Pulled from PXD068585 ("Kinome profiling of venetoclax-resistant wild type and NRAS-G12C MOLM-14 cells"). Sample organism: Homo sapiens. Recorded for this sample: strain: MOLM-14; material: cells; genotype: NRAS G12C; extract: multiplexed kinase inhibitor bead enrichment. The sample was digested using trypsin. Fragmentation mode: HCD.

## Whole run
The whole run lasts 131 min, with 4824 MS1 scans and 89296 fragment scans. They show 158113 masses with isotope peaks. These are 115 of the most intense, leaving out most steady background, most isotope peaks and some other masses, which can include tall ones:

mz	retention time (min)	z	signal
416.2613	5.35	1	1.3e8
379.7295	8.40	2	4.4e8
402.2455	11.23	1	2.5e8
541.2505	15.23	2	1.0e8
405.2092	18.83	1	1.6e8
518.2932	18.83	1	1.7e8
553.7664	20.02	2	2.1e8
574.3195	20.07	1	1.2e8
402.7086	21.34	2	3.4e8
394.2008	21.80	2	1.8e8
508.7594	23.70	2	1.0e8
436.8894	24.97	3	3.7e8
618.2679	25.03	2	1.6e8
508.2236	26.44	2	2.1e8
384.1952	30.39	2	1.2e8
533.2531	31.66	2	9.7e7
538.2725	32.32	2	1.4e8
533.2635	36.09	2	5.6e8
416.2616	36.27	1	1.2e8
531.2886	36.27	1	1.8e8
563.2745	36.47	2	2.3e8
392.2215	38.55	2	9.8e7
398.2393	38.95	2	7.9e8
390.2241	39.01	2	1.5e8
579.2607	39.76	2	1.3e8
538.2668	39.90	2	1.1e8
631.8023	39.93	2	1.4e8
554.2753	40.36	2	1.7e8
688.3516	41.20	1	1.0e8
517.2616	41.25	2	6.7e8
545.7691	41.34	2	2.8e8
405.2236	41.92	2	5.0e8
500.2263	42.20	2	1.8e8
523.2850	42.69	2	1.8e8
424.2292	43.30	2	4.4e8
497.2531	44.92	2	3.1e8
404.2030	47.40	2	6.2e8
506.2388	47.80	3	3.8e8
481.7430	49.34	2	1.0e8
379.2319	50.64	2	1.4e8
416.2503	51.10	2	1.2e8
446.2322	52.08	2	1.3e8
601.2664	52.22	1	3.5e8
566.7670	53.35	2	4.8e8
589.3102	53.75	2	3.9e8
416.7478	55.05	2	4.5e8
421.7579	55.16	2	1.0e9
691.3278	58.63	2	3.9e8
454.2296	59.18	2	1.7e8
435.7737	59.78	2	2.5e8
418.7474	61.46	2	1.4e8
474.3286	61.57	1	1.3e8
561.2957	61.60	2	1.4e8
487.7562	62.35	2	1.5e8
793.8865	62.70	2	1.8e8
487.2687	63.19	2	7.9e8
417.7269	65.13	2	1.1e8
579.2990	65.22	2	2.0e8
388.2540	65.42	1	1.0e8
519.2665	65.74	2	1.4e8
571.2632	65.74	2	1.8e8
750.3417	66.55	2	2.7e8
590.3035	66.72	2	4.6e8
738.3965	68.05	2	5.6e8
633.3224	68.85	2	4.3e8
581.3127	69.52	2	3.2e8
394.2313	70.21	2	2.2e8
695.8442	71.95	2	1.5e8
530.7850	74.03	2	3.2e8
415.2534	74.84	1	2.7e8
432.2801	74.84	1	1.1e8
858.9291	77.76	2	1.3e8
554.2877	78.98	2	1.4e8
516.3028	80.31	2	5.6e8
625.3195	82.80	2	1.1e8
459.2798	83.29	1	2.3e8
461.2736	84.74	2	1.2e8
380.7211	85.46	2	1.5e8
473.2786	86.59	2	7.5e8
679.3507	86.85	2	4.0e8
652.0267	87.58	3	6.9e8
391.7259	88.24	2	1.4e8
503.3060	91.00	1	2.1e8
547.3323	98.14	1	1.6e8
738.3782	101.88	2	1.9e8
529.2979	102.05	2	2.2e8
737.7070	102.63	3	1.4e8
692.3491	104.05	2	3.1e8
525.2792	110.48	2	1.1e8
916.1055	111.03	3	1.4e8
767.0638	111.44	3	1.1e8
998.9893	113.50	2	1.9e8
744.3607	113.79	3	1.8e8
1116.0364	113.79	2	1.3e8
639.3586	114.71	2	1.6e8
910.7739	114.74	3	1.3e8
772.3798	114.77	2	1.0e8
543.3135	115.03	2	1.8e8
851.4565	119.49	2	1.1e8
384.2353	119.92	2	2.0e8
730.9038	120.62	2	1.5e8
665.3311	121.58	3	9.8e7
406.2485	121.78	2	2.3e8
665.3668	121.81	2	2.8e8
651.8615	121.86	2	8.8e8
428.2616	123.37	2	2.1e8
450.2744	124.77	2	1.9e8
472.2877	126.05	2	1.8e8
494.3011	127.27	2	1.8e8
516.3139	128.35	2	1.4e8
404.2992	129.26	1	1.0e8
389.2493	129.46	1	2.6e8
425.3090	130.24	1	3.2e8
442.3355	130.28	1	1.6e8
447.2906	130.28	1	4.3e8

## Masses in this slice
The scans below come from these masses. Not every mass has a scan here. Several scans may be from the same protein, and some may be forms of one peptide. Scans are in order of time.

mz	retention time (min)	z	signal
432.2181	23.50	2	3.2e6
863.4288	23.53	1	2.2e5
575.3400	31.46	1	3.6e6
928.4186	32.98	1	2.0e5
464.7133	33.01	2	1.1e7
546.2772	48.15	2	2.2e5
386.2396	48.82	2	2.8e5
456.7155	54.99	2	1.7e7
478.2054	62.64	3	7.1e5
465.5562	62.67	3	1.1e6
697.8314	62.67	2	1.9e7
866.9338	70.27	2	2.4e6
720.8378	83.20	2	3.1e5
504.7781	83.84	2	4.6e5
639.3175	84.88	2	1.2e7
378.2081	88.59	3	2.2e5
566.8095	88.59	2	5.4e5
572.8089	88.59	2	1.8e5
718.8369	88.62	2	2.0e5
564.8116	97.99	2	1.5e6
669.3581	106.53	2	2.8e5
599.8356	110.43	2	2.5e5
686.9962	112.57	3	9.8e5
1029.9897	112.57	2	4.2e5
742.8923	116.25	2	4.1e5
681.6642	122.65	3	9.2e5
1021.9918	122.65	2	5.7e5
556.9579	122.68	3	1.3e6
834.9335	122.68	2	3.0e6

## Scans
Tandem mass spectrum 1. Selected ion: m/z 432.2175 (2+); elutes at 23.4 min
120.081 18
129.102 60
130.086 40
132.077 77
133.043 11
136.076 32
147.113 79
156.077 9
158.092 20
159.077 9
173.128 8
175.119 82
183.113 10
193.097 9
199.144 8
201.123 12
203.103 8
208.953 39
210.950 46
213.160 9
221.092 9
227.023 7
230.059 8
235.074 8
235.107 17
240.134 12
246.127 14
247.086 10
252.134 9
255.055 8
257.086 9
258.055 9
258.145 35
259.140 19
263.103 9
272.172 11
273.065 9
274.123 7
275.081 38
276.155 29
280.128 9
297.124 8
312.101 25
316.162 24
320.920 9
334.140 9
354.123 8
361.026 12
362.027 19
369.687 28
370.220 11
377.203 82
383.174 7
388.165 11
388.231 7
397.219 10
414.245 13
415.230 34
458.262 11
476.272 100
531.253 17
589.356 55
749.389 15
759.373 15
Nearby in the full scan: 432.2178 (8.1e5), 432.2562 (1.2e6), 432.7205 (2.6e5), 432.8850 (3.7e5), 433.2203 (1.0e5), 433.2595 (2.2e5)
Leading candidate: NC[+57.0215]LVTEK (almost certain, 99%)
Matched peaks: 129.102 y1-H2O | 130.086 y1-NH3 | 133.043 imm C(cam) | 147.113 y1 | 247.086 a2 | 258.055 b2-NH3 | 258.145 y2-H2O | 275.081 b2 | 276.155 y2 | 377.203 y3 | 388.165 b3 | 458.262 y4-H2O | 476.272 y4 | 589.356 y5 | 749.389 y6

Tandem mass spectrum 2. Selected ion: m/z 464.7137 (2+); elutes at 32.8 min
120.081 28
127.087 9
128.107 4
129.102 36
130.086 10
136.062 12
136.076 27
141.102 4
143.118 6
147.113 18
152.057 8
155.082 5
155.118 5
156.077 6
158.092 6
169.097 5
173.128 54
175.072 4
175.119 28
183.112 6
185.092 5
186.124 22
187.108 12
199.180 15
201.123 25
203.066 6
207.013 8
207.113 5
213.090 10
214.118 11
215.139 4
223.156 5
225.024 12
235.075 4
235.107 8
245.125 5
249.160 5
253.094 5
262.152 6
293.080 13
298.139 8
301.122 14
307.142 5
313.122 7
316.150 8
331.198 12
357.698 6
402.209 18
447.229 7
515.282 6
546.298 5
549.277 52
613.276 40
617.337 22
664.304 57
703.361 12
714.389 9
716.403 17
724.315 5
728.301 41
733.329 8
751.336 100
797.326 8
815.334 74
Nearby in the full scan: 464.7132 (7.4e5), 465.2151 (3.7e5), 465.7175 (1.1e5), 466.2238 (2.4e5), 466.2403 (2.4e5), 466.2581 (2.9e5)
Leading candidate: ISDFGM[+15.9949]SR (almost certain, 99%)
Matched peaks: 120.081 imm F | 158.092 y1-NH3 | 173.128 a2 | 175.119 y1 | 183.112 b2-H2O | 201.123 b2 | 245.125 y2-NH3 | 262.152 y2 | 298.139 b3-H2O | 307.142 y5 2+ | 316.150 b3 | 402.209 y4-CH4SO | 549.277 y5-CH4SO | 613.276 y5 | 664.304 y6-CH4SO | 728.301 y6 | 751.336 y7-CH4SO | 797.326 y7-H2O | 815.334 y7

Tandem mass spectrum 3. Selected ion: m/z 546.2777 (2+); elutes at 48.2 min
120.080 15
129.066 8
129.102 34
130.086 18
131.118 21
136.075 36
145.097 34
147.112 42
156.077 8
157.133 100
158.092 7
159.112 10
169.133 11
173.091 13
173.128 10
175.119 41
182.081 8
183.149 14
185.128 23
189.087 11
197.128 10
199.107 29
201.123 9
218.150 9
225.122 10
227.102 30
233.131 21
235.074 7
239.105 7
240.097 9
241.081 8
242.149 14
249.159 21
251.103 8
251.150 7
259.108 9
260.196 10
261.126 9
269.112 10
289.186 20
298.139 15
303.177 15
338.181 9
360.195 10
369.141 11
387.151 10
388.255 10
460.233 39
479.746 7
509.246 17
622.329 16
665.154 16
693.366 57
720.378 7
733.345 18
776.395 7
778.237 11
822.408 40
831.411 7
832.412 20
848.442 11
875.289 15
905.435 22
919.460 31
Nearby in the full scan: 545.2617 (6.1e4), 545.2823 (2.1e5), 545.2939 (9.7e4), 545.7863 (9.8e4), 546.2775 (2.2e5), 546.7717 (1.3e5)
Leading candidate: TAPEALNYGR (almost certain, 99%)
Matched peaks: 136.075 imm Y | 145.097 a2 | 158.092 y1-NH3 | 173.091 b2 | 175.119 y1 | 242.149 a3 | 298.139 internal APE | 460.233 y8 2+ | 509.246 y4 | 622.329 y5 | 693.366 y6 | 822.408 y7 | 919.460 y8

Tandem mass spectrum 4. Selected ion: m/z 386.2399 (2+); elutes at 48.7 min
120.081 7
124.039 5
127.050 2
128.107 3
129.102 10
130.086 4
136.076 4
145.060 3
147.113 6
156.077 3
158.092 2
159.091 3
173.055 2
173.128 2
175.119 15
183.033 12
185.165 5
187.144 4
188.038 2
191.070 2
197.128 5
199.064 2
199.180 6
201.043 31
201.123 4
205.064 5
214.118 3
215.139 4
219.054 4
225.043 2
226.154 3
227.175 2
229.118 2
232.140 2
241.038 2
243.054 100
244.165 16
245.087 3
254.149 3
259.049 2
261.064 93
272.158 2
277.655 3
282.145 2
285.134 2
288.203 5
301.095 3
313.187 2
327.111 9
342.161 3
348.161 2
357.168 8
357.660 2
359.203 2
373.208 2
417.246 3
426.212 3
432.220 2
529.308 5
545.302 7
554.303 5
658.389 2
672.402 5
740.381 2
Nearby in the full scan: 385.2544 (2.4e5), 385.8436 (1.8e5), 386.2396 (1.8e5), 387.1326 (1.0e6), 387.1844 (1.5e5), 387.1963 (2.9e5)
Leading candidate: IIDAALR (about even, 60%)
Matched peaks: 158.092 y1-NH3 | 175.119 y1 | 199.180 a2 | 227.175 b2 | 288.203 y2 | 545.302 y5 | 658.389 y6

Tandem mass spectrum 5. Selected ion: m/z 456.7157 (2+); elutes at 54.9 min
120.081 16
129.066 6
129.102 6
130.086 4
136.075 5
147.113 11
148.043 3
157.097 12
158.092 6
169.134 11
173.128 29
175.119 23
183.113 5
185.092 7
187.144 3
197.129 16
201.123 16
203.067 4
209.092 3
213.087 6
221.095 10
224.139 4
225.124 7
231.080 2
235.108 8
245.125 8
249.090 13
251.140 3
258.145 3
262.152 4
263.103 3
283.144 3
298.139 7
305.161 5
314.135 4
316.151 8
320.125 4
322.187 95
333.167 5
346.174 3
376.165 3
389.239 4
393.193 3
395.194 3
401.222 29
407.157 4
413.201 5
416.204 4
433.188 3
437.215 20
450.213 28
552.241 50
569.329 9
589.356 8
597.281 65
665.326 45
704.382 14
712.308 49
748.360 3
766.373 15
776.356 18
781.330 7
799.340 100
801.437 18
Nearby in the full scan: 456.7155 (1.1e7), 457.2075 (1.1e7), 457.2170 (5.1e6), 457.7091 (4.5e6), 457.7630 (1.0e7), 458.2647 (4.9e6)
Compared with scan 2, the neutral mass is about 16.00 Da lighter. Shared peaks include scan 2's b2, b3, y1 and y2. Moved by the same mass: that scan's y5 to 597.281, y6 to 712.308, y7 to 799.340.
Leading candidate: ISDFGMSR (almost certain, 99%)
Matched peaks: 120.081 imm F | 158.092 y1-NH3 | 173.128 a2 | 175.119 y1 | 183.113 b2-H2O | 201.123 b2 | 203.067 internal SD | 235.108 internal DF-CO | 245.125 y2-NH3 | 262.152 y2 | 263.103 internal DF | 298.139 b3-H2O | 316.151 b3 | 320.125 internal DFG | 376.165 y3-NH3 | 393.193 y3 | 407.157 internal SDFG | 433.188 y4-NH3 | 450.213 y4 | 597.281 y5 | 712.308 y6 | 781.330 y7-H2O | 799.340 y7

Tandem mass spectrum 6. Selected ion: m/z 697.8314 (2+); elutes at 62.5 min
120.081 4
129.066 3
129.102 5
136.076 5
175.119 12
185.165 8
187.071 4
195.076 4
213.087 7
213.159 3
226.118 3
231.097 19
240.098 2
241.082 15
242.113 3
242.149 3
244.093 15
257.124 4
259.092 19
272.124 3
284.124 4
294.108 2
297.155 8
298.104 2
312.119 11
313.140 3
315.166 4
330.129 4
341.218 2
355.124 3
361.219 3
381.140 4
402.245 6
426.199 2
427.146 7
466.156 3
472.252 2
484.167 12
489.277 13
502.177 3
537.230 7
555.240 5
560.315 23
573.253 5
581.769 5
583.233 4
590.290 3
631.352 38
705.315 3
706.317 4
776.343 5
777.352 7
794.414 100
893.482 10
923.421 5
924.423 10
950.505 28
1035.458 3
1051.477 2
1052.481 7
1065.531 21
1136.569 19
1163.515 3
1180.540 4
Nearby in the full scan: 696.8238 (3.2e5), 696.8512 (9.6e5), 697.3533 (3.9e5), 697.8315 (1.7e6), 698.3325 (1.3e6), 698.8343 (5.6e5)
Leading candidate: EEADGVYAASGGLR (almost certain, 99%)
Matched peaks: 136.076 imm Y | 175.119 y1 | 187.071 internal AD | 231.097 a2 | 241.082 b2-H2O | 244.093 internal ADG | 259.092 b2 | 272.124 internal DGV | 312.119 b3-H2O | 315.166 internal SGGL | 330.129 b3 | 402.245 y4 | 427.146 b4-H2O | 472.252 y5-NH3 | 484.167 b5-H2O | 489.277 y5 | 502.177 b5 | 560.315 y6 | 583.233 b6-H2O | 631.352 y7 | 794.414 y8 | 893.482 y9 | 950.505 y10 | 1065.531 y11 | 1136.569 y12

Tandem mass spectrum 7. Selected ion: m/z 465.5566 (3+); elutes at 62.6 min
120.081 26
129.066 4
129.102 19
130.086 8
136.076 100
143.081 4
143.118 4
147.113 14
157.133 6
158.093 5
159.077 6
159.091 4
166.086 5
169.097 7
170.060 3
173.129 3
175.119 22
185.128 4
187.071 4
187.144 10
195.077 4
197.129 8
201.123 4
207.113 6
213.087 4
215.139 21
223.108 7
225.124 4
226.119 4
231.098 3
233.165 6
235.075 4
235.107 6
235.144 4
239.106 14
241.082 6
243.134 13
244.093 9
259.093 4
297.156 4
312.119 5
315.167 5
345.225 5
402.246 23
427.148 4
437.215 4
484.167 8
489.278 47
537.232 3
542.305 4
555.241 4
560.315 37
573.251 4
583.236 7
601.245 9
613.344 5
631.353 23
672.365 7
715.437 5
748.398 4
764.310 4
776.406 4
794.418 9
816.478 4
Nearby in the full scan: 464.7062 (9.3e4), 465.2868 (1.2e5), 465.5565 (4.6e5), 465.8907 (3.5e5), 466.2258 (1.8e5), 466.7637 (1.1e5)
The same neutral mass as scan 6, at another charge and at about the same time. Shared peaks include that scan's b2, y1, y4, y5, y6, y7 and y8.
Leading candidate: EEADGVYAASGGLR (almost certain, 99%)
Matched peaks: 136.076 imm Y | 143.081 internal AA | 158.093 y1-NH3 | 159.077 internal AS | 175.119 y1 | 187.071 internal AD | 207.113 internal YA-CO | 231.098 a2 | 235.107 internal YA | 241.082 b2-H2O | 244.093 internal ADG | 259.093 b2 | 312.119 b3-H2O | 315.167 internal SGGL | 345.225 y3 | 402.246 y4 | 427.148 b4-H2O | 484.167 b5-H2O | 489.278 y5 | 542.305 y6-H2O | 560.315 y6 | 573.251 a6 | 583.236 b6-H2O | 601.245 b6 | 613.344 y7-H2O | 631.353 y7 | 764.310 b7 | 776.406 y8-H2O | 794.418 y8

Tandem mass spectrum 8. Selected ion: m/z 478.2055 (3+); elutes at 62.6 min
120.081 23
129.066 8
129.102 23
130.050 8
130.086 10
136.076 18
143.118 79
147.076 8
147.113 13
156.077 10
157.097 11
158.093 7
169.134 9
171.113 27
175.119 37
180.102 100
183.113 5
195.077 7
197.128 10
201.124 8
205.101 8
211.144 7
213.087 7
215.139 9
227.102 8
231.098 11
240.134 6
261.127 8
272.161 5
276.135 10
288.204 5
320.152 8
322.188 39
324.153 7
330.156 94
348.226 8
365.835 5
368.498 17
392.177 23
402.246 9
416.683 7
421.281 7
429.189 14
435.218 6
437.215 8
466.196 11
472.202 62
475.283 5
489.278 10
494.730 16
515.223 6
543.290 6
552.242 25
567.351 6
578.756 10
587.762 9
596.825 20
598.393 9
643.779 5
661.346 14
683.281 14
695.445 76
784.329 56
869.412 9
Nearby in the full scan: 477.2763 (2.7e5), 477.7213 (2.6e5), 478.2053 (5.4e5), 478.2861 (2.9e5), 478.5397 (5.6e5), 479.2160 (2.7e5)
Leading candidate: none found

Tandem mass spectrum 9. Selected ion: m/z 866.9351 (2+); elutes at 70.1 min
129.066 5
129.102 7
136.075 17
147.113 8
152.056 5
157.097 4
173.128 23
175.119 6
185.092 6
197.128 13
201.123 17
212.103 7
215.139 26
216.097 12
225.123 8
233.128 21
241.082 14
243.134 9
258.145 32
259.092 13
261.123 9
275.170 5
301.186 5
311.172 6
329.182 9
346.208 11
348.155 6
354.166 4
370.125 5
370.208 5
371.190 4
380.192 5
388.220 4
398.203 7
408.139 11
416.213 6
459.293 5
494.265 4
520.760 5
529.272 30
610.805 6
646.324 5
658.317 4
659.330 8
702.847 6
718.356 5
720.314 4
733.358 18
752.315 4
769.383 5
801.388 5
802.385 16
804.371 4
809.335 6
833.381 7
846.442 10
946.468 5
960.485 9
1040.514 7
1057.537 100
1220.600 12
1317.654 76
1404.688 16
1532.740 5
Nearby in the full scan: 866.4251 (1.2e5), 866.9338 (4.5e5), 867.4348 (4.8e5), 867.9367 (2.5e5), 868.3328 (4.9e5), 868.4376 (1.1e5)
Leading candidate: SLGASPYPNLSNQQTR (almost certain, 99%)
Matched peaks: 129.066 internal GA | 136.075 imm Y | 157.097 internal SP-CO | 173.128 a2 | 175.119 y1 | 185.092 internal SP | 201.123 b2 | 212.103 internal PN | 216.097 internal GAS | 233.128 internal PY-CO | 258.145 b3 | 261.123 internal PY | 301.186 a4 | 311.172 b4-H2O | 329.182 b4 | 348.155 internal SPY | 388.220 a5 | 398.203 b5-H2O | 416.213 b5 | 520.760 y9-NH3 2+ | 529.272 y9 2+ | 610.805 y10 2+ | 646.324 y5 | 658.317 b7-H2O | 659.330 y11 2+ | 702.847 y12 2+ | 733.358 y6 | 846.442 y7 | 960.485 y8 | 1040.514 y9-NH3 | 1057.537 y9 | 1220.600 y10 | 1317.654 y11 | 1404.688 y12 | 1532.740 y14

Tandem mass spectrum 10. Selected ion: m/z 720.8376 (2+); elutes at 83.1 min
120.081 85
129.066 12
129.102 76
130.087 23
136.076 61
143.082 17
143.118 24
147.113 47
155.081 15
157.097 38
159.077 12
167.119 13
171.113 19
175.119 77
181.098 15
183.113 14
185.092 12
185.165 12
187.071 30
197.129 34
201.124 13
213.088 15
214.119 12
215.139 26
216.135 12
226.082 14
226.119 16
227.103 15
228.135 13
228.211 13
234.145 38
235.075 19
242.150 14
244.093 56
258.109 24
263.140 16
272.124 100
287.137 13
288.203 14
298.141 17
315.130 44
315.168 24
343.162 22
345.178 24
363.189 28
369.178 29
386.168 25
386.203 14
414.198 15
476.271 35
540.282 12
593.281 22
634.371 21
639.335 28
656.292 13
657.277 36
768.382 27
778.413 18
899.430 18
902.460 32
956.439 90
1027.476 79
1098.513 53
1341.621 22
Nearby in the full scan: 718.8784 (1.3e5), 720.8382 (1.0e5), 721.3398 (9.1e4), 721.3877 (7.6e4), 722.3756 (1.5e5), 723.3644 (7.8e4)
Leading candidate: VGDAAAGMEYLESK (almost certain, 99%)
Matched peaks: 129.066 internal AG | 129.102 a2 | 130.087 y1-NH3 | 136.076 imm Y | 143.082 internal AA | 147.113 y1 | 157.097 b2 | 159.077 internal DA-CO | 187.071 internal DA | 214.119 internal AAA | 216.135 y2-H2O | 234.145 y2 | 244.093 internal GDA | 258.109 internal DAA | 272.124 b3 | 315.130 internal GDAA | 315.168 a4 | 343.162 b4 | 345.178 y3-H2O | 363.189 y3 | 386.203 a5 | 414.198 b5 | 476.271 y4 | 639.335 y5 | 768.382 y6 | 956.439 y8 | 1027.476 y9 | 1098.513 y10

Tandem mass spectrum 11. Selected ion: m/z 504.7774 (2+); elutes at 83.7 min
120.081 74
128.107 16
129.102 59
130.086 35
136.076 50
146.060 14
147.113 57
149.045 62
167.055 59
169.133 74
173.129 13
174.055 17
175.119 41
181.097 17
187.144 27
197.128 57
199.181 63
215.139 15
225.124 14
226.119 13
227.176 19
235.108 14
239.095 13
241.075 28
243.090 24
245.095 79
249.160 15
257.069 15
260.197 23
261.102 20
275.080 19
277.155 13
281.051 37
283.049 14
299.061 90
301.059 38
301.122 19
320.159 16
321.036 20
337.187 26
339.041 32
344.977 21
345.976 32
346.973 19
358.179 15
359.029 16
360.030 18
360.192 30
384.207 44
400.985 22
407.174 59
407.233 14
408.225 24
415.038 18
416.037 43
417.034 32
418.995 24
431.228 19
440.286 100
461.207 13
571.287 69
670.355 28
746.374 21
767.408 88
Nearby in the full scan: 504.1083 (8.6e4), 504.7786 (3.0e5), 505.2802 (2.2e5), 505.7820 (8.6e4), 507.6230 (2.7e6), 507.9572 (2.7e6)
Leading candidate: AGIPVYAW[+3.9949]K (highly likely, 90%)
Matched peaks: 129.102 y1-H2O | 130.086 y1-NH3 | 136.076 imm Y | 147.113 y1 | 320.159 y2-NH3 | 337.187 y2 | 360.192 internal PVY | 384.207 y6 2+ | 408.225 y3 | 431.228 internal PVYA | 571.287 y4 | 670.355 y5 | 767.408 y6

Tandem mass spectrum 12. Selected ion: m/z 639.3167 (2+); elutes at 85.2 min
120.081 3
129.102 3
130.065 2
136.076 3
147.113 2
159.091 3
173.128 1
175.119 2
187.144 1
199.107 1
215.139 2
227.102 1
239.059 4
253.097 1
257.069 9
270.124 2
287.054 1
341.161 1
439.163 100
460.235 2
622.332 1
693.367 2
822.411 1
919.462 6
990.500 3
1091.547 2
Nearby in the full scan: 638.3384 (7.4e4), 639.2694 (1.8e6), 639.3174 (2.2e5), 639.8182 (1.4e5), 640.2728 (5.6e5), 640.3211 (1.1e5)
Relative to scan 3, this peptide measures about 186.08 Da heavier. The peaks in common include scan 3's y1, y5, y6, y7, y8 and y8 2+.
Leading candidate: WTAPEALNYGR (almost certain, 99%)
Matched peaks: 136.076 imm Y | 159.091 imm W | 175.119 y1 | 270.124 b2-H2O | 341.161 b3-H2O | 460.235 y8 2+ | 622.332 y5 | 693.367 y6 | 822.411 y7 | 919.462 y8 | 990.500 y9 | 1091.547 y10

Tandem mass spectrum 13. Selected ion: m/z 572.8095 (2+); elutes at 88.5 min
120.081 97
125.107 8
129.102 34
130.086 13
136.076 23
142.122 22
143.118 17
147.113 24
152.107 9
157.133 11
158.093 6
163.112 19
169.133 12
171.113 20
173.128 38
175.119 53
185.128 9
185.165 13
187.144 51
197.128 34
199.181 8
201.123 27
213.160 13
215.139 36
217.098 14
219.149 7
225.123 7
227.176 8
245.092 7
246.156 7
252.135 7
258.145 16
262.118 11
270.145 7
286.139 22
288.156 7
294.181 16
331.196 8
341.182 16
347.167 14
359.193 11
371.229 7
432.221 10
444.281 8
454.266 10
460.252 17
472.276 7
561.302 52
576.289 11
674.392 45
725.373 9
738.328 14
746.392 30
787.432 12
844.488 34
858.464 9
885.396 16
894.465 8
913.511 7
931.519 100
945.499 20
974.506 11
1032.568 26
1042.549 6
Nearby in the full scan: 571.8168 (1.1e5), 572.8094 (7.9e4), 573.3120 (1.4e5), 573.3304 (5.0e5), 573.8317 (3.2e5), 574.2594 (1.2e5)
Leading candidate: VADIGLAAW[+15.9949]GR (less likely, 35%)
Matched peaks: 143.118 a2 | 158.093 y1-NH3 | 171.113 b2 | 175.119 y1 | 258.145 a3 | 286.139 b3 | 576.289 y5 | 746.392 y7 | 974.506 y9

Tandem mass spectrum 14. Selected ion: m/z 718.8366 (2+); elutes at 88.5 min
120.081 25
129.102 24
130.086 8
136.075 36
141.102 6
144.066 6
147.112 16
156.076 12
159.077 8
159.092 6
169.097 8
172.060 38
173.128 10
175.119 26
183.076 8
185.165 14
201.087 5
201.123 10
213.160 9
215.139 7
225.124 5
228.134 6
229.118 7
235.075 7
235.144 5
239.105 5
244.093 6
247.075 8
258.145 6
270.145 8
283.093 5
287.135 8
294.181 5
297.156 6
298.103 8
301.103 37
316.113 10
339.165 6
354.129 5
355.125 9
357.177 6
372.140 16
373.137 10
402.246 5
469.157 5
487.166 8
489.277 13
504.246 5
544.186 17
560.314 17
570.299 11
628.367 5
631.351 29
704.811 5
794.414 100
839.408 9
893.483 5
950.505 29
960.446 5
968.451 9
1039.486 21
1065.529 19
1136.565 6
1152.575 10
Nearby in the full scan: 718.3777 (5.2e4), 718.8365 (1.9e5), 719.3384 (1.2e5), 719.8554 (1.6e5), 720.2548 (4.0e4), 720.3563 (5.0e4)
Compared with scan 6, the neutral mass is about 42.01 Da heavier. The peaks in common include scan 6's y5, y6, y7, y8, y9, y10, y11 and y12. Shifted by that mass: that scan's b2 to 301.103, b3 to 372.140, b5 to 544.186.
Leading candidate: [+42.0106]-EEADGVYAASGGLR (highly likely, 90%)
Matched peaks: 136.075 imm Y | 144.066 a1 | 159.077 internal AS | 172.060 b1 | 175.119 y1 | 183.076 internal EA-H2O | 201.087 internal EA | 228.134 internal GGL | 244.093 internal ADG | 283.093 b2-H2O | 287.135 internal AASG | 298.103 internal EAD-H2O | 301.103 b2 | 316.113 internal EAD | 354.129 b3-H2O | 372.140 b3 | 373.137 internal EADG | 402.246 y4 | 469.157 b4-H2O | 487.166 b4 | 489.277 y5 | 544.186 b5 | 560.314 y6 | 631.351 y7 | 794.414 y8 | 893.483 y9 | 950.505 y10 | 1065.529 y11 | 1136.565 y12

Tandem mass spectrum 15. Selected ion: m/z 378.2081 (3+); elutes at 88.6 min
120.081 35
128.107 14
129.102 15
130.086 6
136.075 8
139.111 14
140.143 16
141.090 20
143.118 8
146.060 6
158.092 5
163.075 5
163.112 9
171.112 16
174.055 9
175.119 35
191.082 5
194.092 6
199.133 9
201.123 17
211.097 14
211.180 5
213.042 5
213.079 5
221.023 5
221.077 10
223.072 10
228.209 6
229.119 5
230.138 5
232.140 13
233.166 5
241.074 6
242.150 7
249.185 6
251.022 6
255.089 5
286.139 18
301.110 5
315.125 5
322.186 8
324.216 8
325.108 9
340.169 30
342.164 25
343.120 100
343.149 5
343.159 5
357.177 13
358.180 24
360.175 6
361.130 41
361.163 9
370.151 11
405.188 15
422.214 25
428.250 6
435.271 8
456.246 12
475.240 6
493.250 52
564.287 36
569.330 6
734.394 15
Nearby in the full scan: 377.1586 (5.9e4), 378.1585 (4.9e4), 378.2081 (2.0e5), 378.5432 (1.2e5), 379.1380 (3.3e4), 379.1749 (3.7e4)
Leading candidate: VADIGLAAW[+3.9949]GR (highly likely, 90%)
Matched peaks: 143.118 a2 | 158.092 y1-NH3 | 171.112 b2 | 175.119 y1 | 232.140 y2 | 242.150 internal GLA | 286.139 b3 | 357.177 internal ADIG | 405.188 y3-NH3 | 422.214 y3 | 428.250 a5 | 456.246 b5 | 475.240 y4-H2O | 493.250 y4 | 564.287 y5 | 569.330 b6 | 734.394 y7

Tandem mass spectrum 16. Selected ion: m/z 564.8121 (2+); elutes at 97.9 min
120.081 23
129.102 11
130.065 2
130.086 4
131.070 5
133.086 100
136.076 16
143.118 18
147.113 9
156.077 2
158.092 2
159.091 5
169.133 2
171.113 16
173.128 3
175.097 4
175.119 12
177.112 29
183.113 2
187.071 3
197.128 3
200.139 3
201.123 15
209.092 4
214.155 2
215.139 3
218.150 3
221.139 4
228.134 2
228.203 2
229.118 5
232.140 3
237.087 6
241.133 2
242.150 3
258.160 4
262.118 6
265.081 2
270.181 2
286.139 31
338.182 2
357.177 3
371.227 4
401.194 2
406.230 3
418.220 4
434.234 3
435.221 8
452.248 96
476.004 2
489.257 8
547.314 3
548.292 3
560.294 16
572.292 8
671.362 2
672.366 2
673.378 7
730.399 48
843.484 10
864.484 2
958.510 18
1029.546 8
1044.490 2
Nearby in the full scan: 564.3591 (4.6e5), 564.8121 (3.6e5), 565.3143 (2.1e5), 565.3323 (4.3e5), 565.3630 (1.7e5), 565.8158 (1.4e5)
Relative to scan 15, this peptide measures about 3.99 Da lighter. Recurring here: that scan's b2, b3, y1 and y2. Shifted by that mass: scan 15's y3 to 418.220, y4 to 489.257, y5 to 560.294, y7 to 730.399.
Leading candidate: VADIGLAAWGR (almost certain, 99%)
Matched peaks: 143.118 a2 | 158.092 y1-NH3 | 159.091 imm W | 171.113 b2 | 175.119 y1 | 232.140 y2 | 242.150 internal GLA | 286.139 b3 | 357.177 internal ADIG | 401.194 y3-NH3 | 418.220 y3 | 489.257 y4 | 560.294 y5 | 673.378 y6 | 730.399 y7 | 843.484 y8 | 958.510 y9 | 1029.546 y10

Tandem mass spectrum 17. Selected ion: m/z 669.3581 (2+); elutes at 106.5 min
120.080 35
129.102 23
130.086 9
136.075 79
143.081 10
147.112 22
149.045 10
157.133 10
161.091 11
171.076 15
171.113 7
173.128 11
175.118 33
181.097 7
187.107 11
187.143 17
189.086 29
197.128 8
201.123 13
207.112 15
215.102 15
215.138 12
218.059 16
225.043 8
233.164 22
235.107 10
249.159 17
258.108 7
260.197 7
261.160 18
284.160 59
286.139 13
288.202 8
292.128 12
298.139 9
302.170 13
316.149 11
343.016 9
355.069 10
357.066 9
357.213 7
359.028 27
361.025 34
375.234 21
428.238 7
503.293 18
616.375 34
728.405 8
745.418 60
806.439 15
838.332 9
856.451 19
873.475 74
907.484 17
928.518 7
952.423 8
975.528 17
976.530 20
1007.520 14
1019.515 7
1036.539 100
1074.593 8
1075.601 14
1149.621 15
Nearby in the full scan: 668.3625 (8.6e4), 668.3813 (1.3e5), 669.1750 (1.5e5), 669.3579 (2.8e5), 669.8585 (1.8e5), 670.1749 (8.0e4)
Leading candidate: STIYQELQSIR (almost certain, 99%)
Matched peaks: 136.075 imm Y | 161.091 a2 | 171.076 b2-H2O | 173.128 internal SI-CO | 175.118 y1 | 187.143 internal TI-CO | 189.086 b2 | 197.128 internal TI-H2O | 201.123 internal SI | 215.138 internal TI | 258.108 internal QE | 284.160 b3-H2O | 288.202 y2 | 292.128 internal YQ | 302.170 b3 | 375.234 y3 | 428.238 y7-H2O 2+ | 503.293 y4 | 616.375 y5 | 745.418 y6 | 856.451 y7-NH3 | 873.475 y7 | 1019.515 y8-NH3 | 1036.539 y8 | 1149.621 y9

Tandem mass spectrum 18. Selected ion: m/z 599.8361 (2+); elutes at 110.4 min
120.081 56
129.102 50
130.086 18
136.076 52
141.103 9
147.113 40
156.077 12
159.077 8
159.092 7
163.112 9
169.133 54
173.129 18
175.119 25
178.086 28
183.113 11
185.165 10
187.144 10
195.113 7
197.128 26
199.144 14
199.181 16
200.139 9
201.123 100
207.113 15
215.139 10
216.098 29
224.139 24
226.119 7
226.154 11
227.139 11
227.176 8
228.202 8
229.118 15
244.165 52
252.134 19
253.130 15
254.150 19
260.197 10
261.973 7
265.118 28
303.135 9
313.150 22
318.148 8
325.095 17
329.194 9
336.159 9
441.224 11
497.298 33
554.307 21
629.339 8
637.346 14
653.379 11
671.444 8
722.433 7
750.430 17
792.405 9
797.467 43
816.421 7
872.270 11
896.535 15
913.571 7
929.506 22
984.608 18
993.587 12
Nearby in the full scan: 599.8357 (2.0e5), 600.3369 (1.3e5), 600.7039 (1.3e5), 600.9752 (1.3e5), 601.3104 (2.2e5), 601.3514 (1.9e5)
Leading candidate: [+42.0106]-YPVGVHFLPK (highly likely, 90%)
Matched peaks: 120.081 imm F | 129.102 y1-H2O | 130.086 y1-NH3 | 136.076 imm Y | 147.113 y1 | 178.086 a1 | 226.154 y2-H2O | 227.139 y2-NH3 | 244.165 y2 | 254.150 internal PVG | 303.135 b2 | 441.224 internal GVHF | 497.298 y9 2+ | 637.346 internal PVGVHF | 797.467 y7 | 896.535 y8 | 993.587 y9

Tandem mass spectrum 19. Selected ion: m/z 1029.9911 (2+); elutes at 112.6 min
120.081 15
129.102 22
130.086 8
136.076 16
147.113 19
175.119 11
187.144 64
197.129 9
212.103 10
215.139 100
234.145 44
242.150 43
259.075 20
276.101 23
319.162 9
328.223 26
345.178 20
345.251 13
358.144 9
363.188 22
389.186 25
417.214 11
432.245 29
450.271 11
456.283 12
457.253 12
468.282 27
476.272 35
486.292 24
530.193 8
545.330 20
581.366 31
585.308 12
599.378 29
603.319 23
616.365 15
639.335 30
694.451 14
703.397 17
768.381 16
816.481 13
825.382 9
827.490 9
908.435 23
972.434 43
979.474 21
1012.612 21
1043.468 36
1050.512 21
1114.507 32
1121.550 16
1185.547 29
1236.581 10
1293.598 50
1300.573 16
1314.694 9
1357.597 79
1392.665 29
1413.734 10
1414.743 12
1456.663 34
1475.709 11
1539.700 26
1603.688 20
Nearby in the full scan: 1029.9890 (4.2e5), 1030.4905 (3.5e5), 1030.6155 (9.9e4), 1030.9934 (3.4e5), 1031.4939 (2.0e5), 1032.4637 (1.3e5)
Relative to scan 10, the neutral mass is about 618.31 Da heavier. Recurring here: scan 10's y1, y2, y3, y4, y5 and y6.
Leading candidate: TLLQM[+15.9949]VGDAAAGM[+15.9949]EYLESK (almost certain, 99%)
Matched peaks: 129.102 y1-H2O | 130.086 y1-NH3 | 136.076 imm Y | 147.113 y1 | 187.144 a2 | 197.129 b2-H2O | 215.139 b2 | 234.145 y2 | 242.150 internal LQ | 276.101 internal QM[+15.9949] | 328.223 b3 | 345.178 y3-H2O | 363.188 y3 | 389.186 internal LQM[+15.9949] | 456.283 b4 | 476.272 y4 | 585.308 b5-H2O | 603.319 b5 | 639.335 y5 | 768.381 y6 | 908.435 y8-CH4SO | 972.434 y8 | 979.474 y18 2+ | 1043.468 y9 | 1050.512 y10-CH4SO | 1114.507 y10 | 1121.550 y11-CH4SO | 1185.547 y11 | 1236.581 y12-CH4SO | 1293.598 y13-CH4SO | 1300.573 y12 | 1357.597 y13 | 1392.665 y14-CH4SO | 1456.663 y14 | 1539.700 y15-CH4SO | 1603.688 y15

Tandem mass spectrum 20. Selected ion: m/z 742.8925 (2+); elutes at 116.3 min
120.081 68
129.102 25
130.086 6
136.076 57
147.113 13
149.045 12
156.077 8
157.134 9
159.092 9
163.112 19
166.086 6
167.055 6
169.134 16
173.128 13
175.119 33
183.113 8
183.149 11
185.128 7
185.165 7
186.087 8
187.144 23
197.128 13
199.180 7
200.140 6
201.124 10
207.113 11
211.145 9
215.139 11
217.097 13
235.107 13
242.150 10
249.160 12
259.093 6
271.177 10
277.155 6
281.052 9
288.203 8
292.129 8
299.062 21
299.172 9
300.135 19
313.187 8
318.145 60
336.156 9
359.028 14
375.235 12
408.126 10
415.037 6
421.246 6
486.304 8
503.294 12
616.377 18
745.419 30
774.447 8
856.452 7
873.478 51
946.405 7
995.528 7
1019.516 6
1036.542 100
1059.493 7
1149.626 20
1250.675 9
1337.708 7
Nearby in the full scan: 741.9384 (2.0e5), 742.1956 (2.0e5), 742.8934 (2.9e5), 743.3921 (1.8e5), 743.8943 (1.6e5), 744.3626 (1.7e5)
Against scan 17, this peptide measures about 147.07 Da heavier. Shared peaks include scan 17's y2, y3, y4, y5, y6, y7, y8 and y9. Shifted by that mass: scan 17's b2 to 336.156 (b3 here).
Leading candidate: FSTIYQELQSIR (almost certain, 99%)
Matched peaks: 120.081 imm F | 136.076 imm Y | 173.128 internal SI-CO | 175.119 y1 | 183.113 internal SI-H2O | 187.144 internal TI-CO | 197.128 internal TI-H2O | 201.124 internal SI | 207.113 a2 | 215.139 internal TI | 217.097 b2-H2O | 235.107 b2 | 242.150 internal LQ | 249.160 internal IY-CO | 271.177 y2-NH3 | 277.155 internal IY | 288.203 y2 | 292.129 internal YQ | 318.145 b3-H2O | 336.156 b3 | 375.235 y3 | 503.294 y4 | 616.377 y5 | 745.419 y6 | 856.452 y7-NH3 | 873.478 y7 | 1019.516 y8-NH3 | 1036.542 y8 | 1149.626 y9 | 1250.675 y10 | 1337.708 y11

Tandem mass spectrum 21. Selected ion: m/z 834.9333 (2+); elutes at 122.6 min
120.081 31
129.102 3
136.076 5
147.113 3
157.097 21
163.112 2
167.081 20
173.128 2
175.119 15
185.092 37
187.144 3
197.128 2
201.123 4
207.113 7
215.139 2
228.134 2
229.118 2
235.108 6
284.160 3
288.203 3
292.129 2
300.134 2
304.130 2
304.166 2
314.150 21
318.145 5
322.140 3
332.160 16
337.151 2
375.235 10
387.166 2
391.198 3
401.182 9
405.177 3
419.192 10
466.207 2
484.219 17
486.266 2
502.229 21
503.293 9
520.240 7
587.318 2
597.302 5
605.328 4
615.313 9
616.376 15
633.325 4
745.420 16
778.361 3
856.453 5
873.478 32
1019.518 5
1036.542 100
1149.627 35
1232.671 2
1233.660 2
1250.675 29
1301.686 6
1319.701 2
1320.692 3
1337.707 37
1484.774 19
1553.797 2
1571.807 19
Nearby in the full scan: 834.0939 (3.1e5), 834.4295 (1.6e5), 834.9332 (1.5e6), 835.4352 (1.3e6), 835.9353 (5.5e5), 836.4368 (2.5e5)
Relative to scan 20, this peptide measures about 184.08 Da heavier. The peaks in common include scan 20's y4, y5, y6, y7, y8, y9, y10 and y11. Moved by the same mass: that scan's b2 to 419.192 (b4 here), b3 to 520.240 (b5 here).
Leading candidate: PSFSTIYQELQSIR (almost certain, 99%)
Matched peaks: 120.081 imm F | 136.076 imm Y | 157.097 a2 | 167.081 b2-H2O | 173.128 internal SI-CO | 175.119 y1 | 185.092 b2 | 187.144 internal TI-CO | 197.128 internal TI-H2O | 201.123 internal SI | 207.113 internal SF-CO | 215.139 internal TI | 235.108 internal SF | 288.203 y2 | 292.129 internal YQ | 304.130 internal SFS-H2O | 304.166 a3 | 314.150 b3-H2O | 322.140 internal SFS | 332.160 b3 | 375.235 y3 | 391.198 a4 | 401.182 b4-H2O | 419.192 b4 | 486.266 y4-NH3 | 502.229 b5-H2O | 503.293 y4 | 520.240 b5 | 605.328 a6 | 615.313 b6-H2O | 616.376 y5 | 633.325 b6 | 745.420 y6 | 856.453 y7-NH3 | 873.478 y7 | 1019.518 y8-NH3 | 1036.542 y8 | 1149.627 y9 | 1232.671 y10-H2O | 1250.675 y10 | 1319.701 y11-H2O | 1337.707 y11 | 1484.774 y12 | 1553.797 y13-H2O | 1571.807 y13

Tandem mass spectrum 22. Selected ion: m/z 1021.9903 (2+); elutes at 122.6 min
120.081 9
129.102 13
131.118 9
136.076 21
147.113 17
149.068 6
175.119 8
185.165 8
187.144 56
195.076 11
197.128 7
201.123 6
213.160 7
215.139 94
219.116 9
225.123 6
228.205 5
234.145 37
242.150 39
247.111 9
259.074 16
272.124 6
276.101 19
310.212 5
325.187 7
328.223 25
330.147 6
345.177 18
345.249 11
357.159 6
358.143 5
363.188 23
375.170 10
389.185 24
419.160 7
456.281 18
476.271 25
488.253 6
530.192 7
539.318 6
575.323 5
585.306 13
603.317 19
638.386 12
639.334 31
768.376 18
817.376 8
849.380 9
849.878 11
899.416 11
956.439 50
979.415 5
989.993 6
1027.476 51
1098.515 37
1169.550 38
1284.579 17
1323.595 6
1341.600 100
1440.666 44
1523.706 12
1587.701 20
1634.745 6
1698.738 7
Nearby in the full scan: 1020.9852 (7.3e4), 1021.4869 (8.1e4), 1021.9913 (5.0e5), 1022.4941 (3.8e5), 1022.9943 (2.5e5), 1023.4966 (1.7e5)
Against scan 19, this peptide measures about 16.00 Da lighter. Shared peaks include scan 19's b4, b5, y1, y2, y3, y4, y5 and y6. Moved by the same mass: that scan's y8 to 956.439, y9 to 1027.476, y10 to 1098.515, y11 to 1169.550, y12 to 1284.579.
Leading candidate: TLLQM[+15.9949]VGDAAAGMEYLESK (almost certain, 99%)
Matched peaks: 129.102 y1-H2O | 136.076 imm Y | 147.113 y1 | 187.144 a2 | 197.128 b2-H2O | 215.139 b2 | 219.116 internal M[+15.9949]V-CO | 234.145 y2 | 242.150 internal LQ | 247.111 internal M[+15.9949]V | 272.124 internal VGD | 276.101 internal QM[+15.9949] | 310.212 b3-H2O | 328.223 b3 | 345.177 y3-H2O | 363.188 y3 | 375.170 internal QM[+15.9949]V | 389.185 internal LQM[+15.9949] | 419.160 internal M[+15.9949]VGD | 456.281 b4 | 476.271 y4 | 488.253 internal LQM[+15.9949]V | 539.318 b5-CH4SO | 575.323 a5 | 585.306 b5-H2O | 603.317 b5 | 638.386 b6-CH4SO | 639.334 y5 | 768.376 y6 | 849.380 y16-H2O 2+ | 849.878 y16-NH3 2+ | 899.416 y7 | 956.439 y8 | 989.993 p-CH4SO 2+ | 1027.476 y9 | 1098.515 y10 | 1169.550 y11 | 1284.579 y12 | 1323.595 y13-H2O | 1341.600 y13 | 1440.666 y14 | 1523.706 y15-CH4SO | 1587.701 y15 | 1698.738 y16-NH3

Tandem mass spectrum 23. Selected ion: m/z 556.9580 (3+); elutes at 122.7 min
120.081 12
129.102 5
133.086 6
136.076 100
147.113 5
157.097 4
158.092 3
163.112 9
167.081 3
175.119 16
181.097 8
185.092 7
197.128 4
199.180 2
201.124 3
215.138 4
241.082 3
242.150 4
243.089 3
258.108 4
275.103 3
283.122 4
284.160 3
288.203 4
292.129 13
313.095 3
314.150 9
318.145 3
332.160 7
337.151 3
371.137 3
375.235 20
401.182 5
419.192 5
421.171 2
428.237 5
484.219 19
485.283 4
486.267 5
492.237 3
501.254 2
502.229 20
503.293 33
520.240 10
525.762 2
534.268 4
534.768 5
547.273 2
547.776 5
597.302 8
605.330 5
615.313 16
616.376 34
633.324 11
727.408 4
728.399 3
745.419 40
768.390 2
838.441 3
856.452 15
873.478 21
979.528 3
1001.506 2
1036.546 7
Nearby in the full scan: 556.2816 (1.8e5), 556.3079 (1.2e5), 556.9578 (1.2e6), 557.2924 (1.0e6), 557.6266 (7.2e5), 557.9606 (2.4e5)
The same neutral mass as scan 21, at another charge and at about the same time. The peaks in common include that scan's y1, y2, y3, y4, y5, y6, y7 and y8.
Leading candidate: PSFSTIYQELQSIR (almost certain, 99%)
Matched peaks: 120.081 imm F | 136.076 imm Y | 157.097 a2 | 158.092 y1-NH3 | 167.081 b2-H2O | 175.119 y1 | 185.092 b2 | 197.128 internal TI-H2O | 201.124 internal SI | 215.138 internal TI | 242.150 internal LQ | 258.108 internal QE | 288.203 y2 | 292.129 internal YQ | 314.150 b3-H2O | 332.160 b3 | 375.235 y3 | 401.182 b4-H2O | 419.192 b4 | 421.171 internal YQE | 428.237 y7-H2O 2+ | 485.283 y4-H2O | 486.267 y4-NH3 | 502.229 b5-H2O | 503.293 y4 | 520.240 b5 | 605.330 a6 | 615.313 b6-H2O | 616.376 y5 | 633.324 b6 | 727.408 y6-H2O | 728.399 y6-NH3 | 745.419 y6 | 856.452 y7-NH3 | 873.478 y7 | 1036.546 y8

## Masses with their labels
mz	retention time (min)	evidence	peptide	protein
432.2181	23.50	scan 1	NC[+57.0215]LVTEK	FES
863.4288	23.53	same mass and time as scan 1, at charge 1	NC[+57.0215]LVTEK	FES
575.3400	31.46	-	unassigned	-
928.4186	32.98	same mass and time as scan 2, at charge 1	ISDFGM[+15.9949]SR	FES (or a close relative)
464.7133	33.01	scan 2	ISDFGM[+15.9949]SR	FES (or a close relative)
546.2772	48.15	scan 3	TAPEALNYGR	FES (or a close relative)
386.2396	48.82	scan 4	IIDAALR (uncertain)	-
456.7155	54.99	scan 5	ISDFGMSR	FES (or a close relative)
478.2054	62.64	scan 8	unassigned	-
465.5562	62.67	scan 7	EEADGVYAASGGLR	FES
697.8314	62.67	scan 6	EEADGVYAASGGLR	FES
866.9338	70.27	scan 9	SLGASPYPNLSNQQTR	FES
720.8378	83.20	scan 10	VGDAAAGMEYLESK	FES
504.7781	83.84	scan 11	AGIPVYAW[+3.9949]K	AHCY
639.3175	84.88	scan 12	WTAPEALNYGR	FES (or a close relative)
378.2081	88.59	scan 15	VADIGLAAW[+3.9949]GR	AHCY
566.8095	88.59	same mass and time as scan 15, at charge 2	VADIGLAAW[+3.9949]GR	AHCY
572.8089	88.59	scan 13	VADIGLAAW[+15.9949]GR (only a guess)	AHCY, if the peptide is right
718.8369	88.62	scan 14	[+42.0106]-EEADGVYAASGGLR	FES
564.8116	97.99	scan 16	VADIGLAAWGR	AHCY
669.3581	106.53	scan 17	STIYQELQSIR	FES
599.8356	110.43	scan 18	[+42.0106]-YPVGVHFLPK	AHCY
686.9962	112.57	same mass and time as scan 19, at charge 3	TLLQM[+15.9949]VGDAAAGM[+15.9949]EYLESK	FES
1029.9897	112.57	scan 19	TLLQM[+15.9949]VGDAAAGM[+15.9949]EYLESK	FES
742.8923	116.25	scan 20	FSTIYQELQSIR	FES
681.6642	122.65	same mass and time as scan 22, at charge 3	TLLQM[+15.9949]VGDAAAGMEYLESK	FES
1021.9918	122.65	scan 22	TLLQM[+15.9949]VGDAAAGMEYLESK	FES
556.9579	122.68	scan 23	PSFSTIYQELQSIR	FES
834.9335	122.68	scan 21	PSFSTIYQELQSIR	FES

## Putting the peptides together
- Scans 1, 2, 3, 5, 6, 7, 9, 10, 12, 14, 17, 19, 20, 21, 22 and 23: 11 peptides of Tyrosine-protein kinase Fes/Fps (FES, P07332). These scans cover residues 659-677, 688-694, 699-720, 726-736, 755-770 and 805-818 of its 822 residues. 3 of the peptides could also come from a close relative.
- Scans 11, 15, 16 and 18: 3 peptides of Adenosylhomocysteinase (AHCY, P23526). These scans cover residues 9-19, 95-103 and 379-388 of its 432 residues. Scan 13 may belong here too.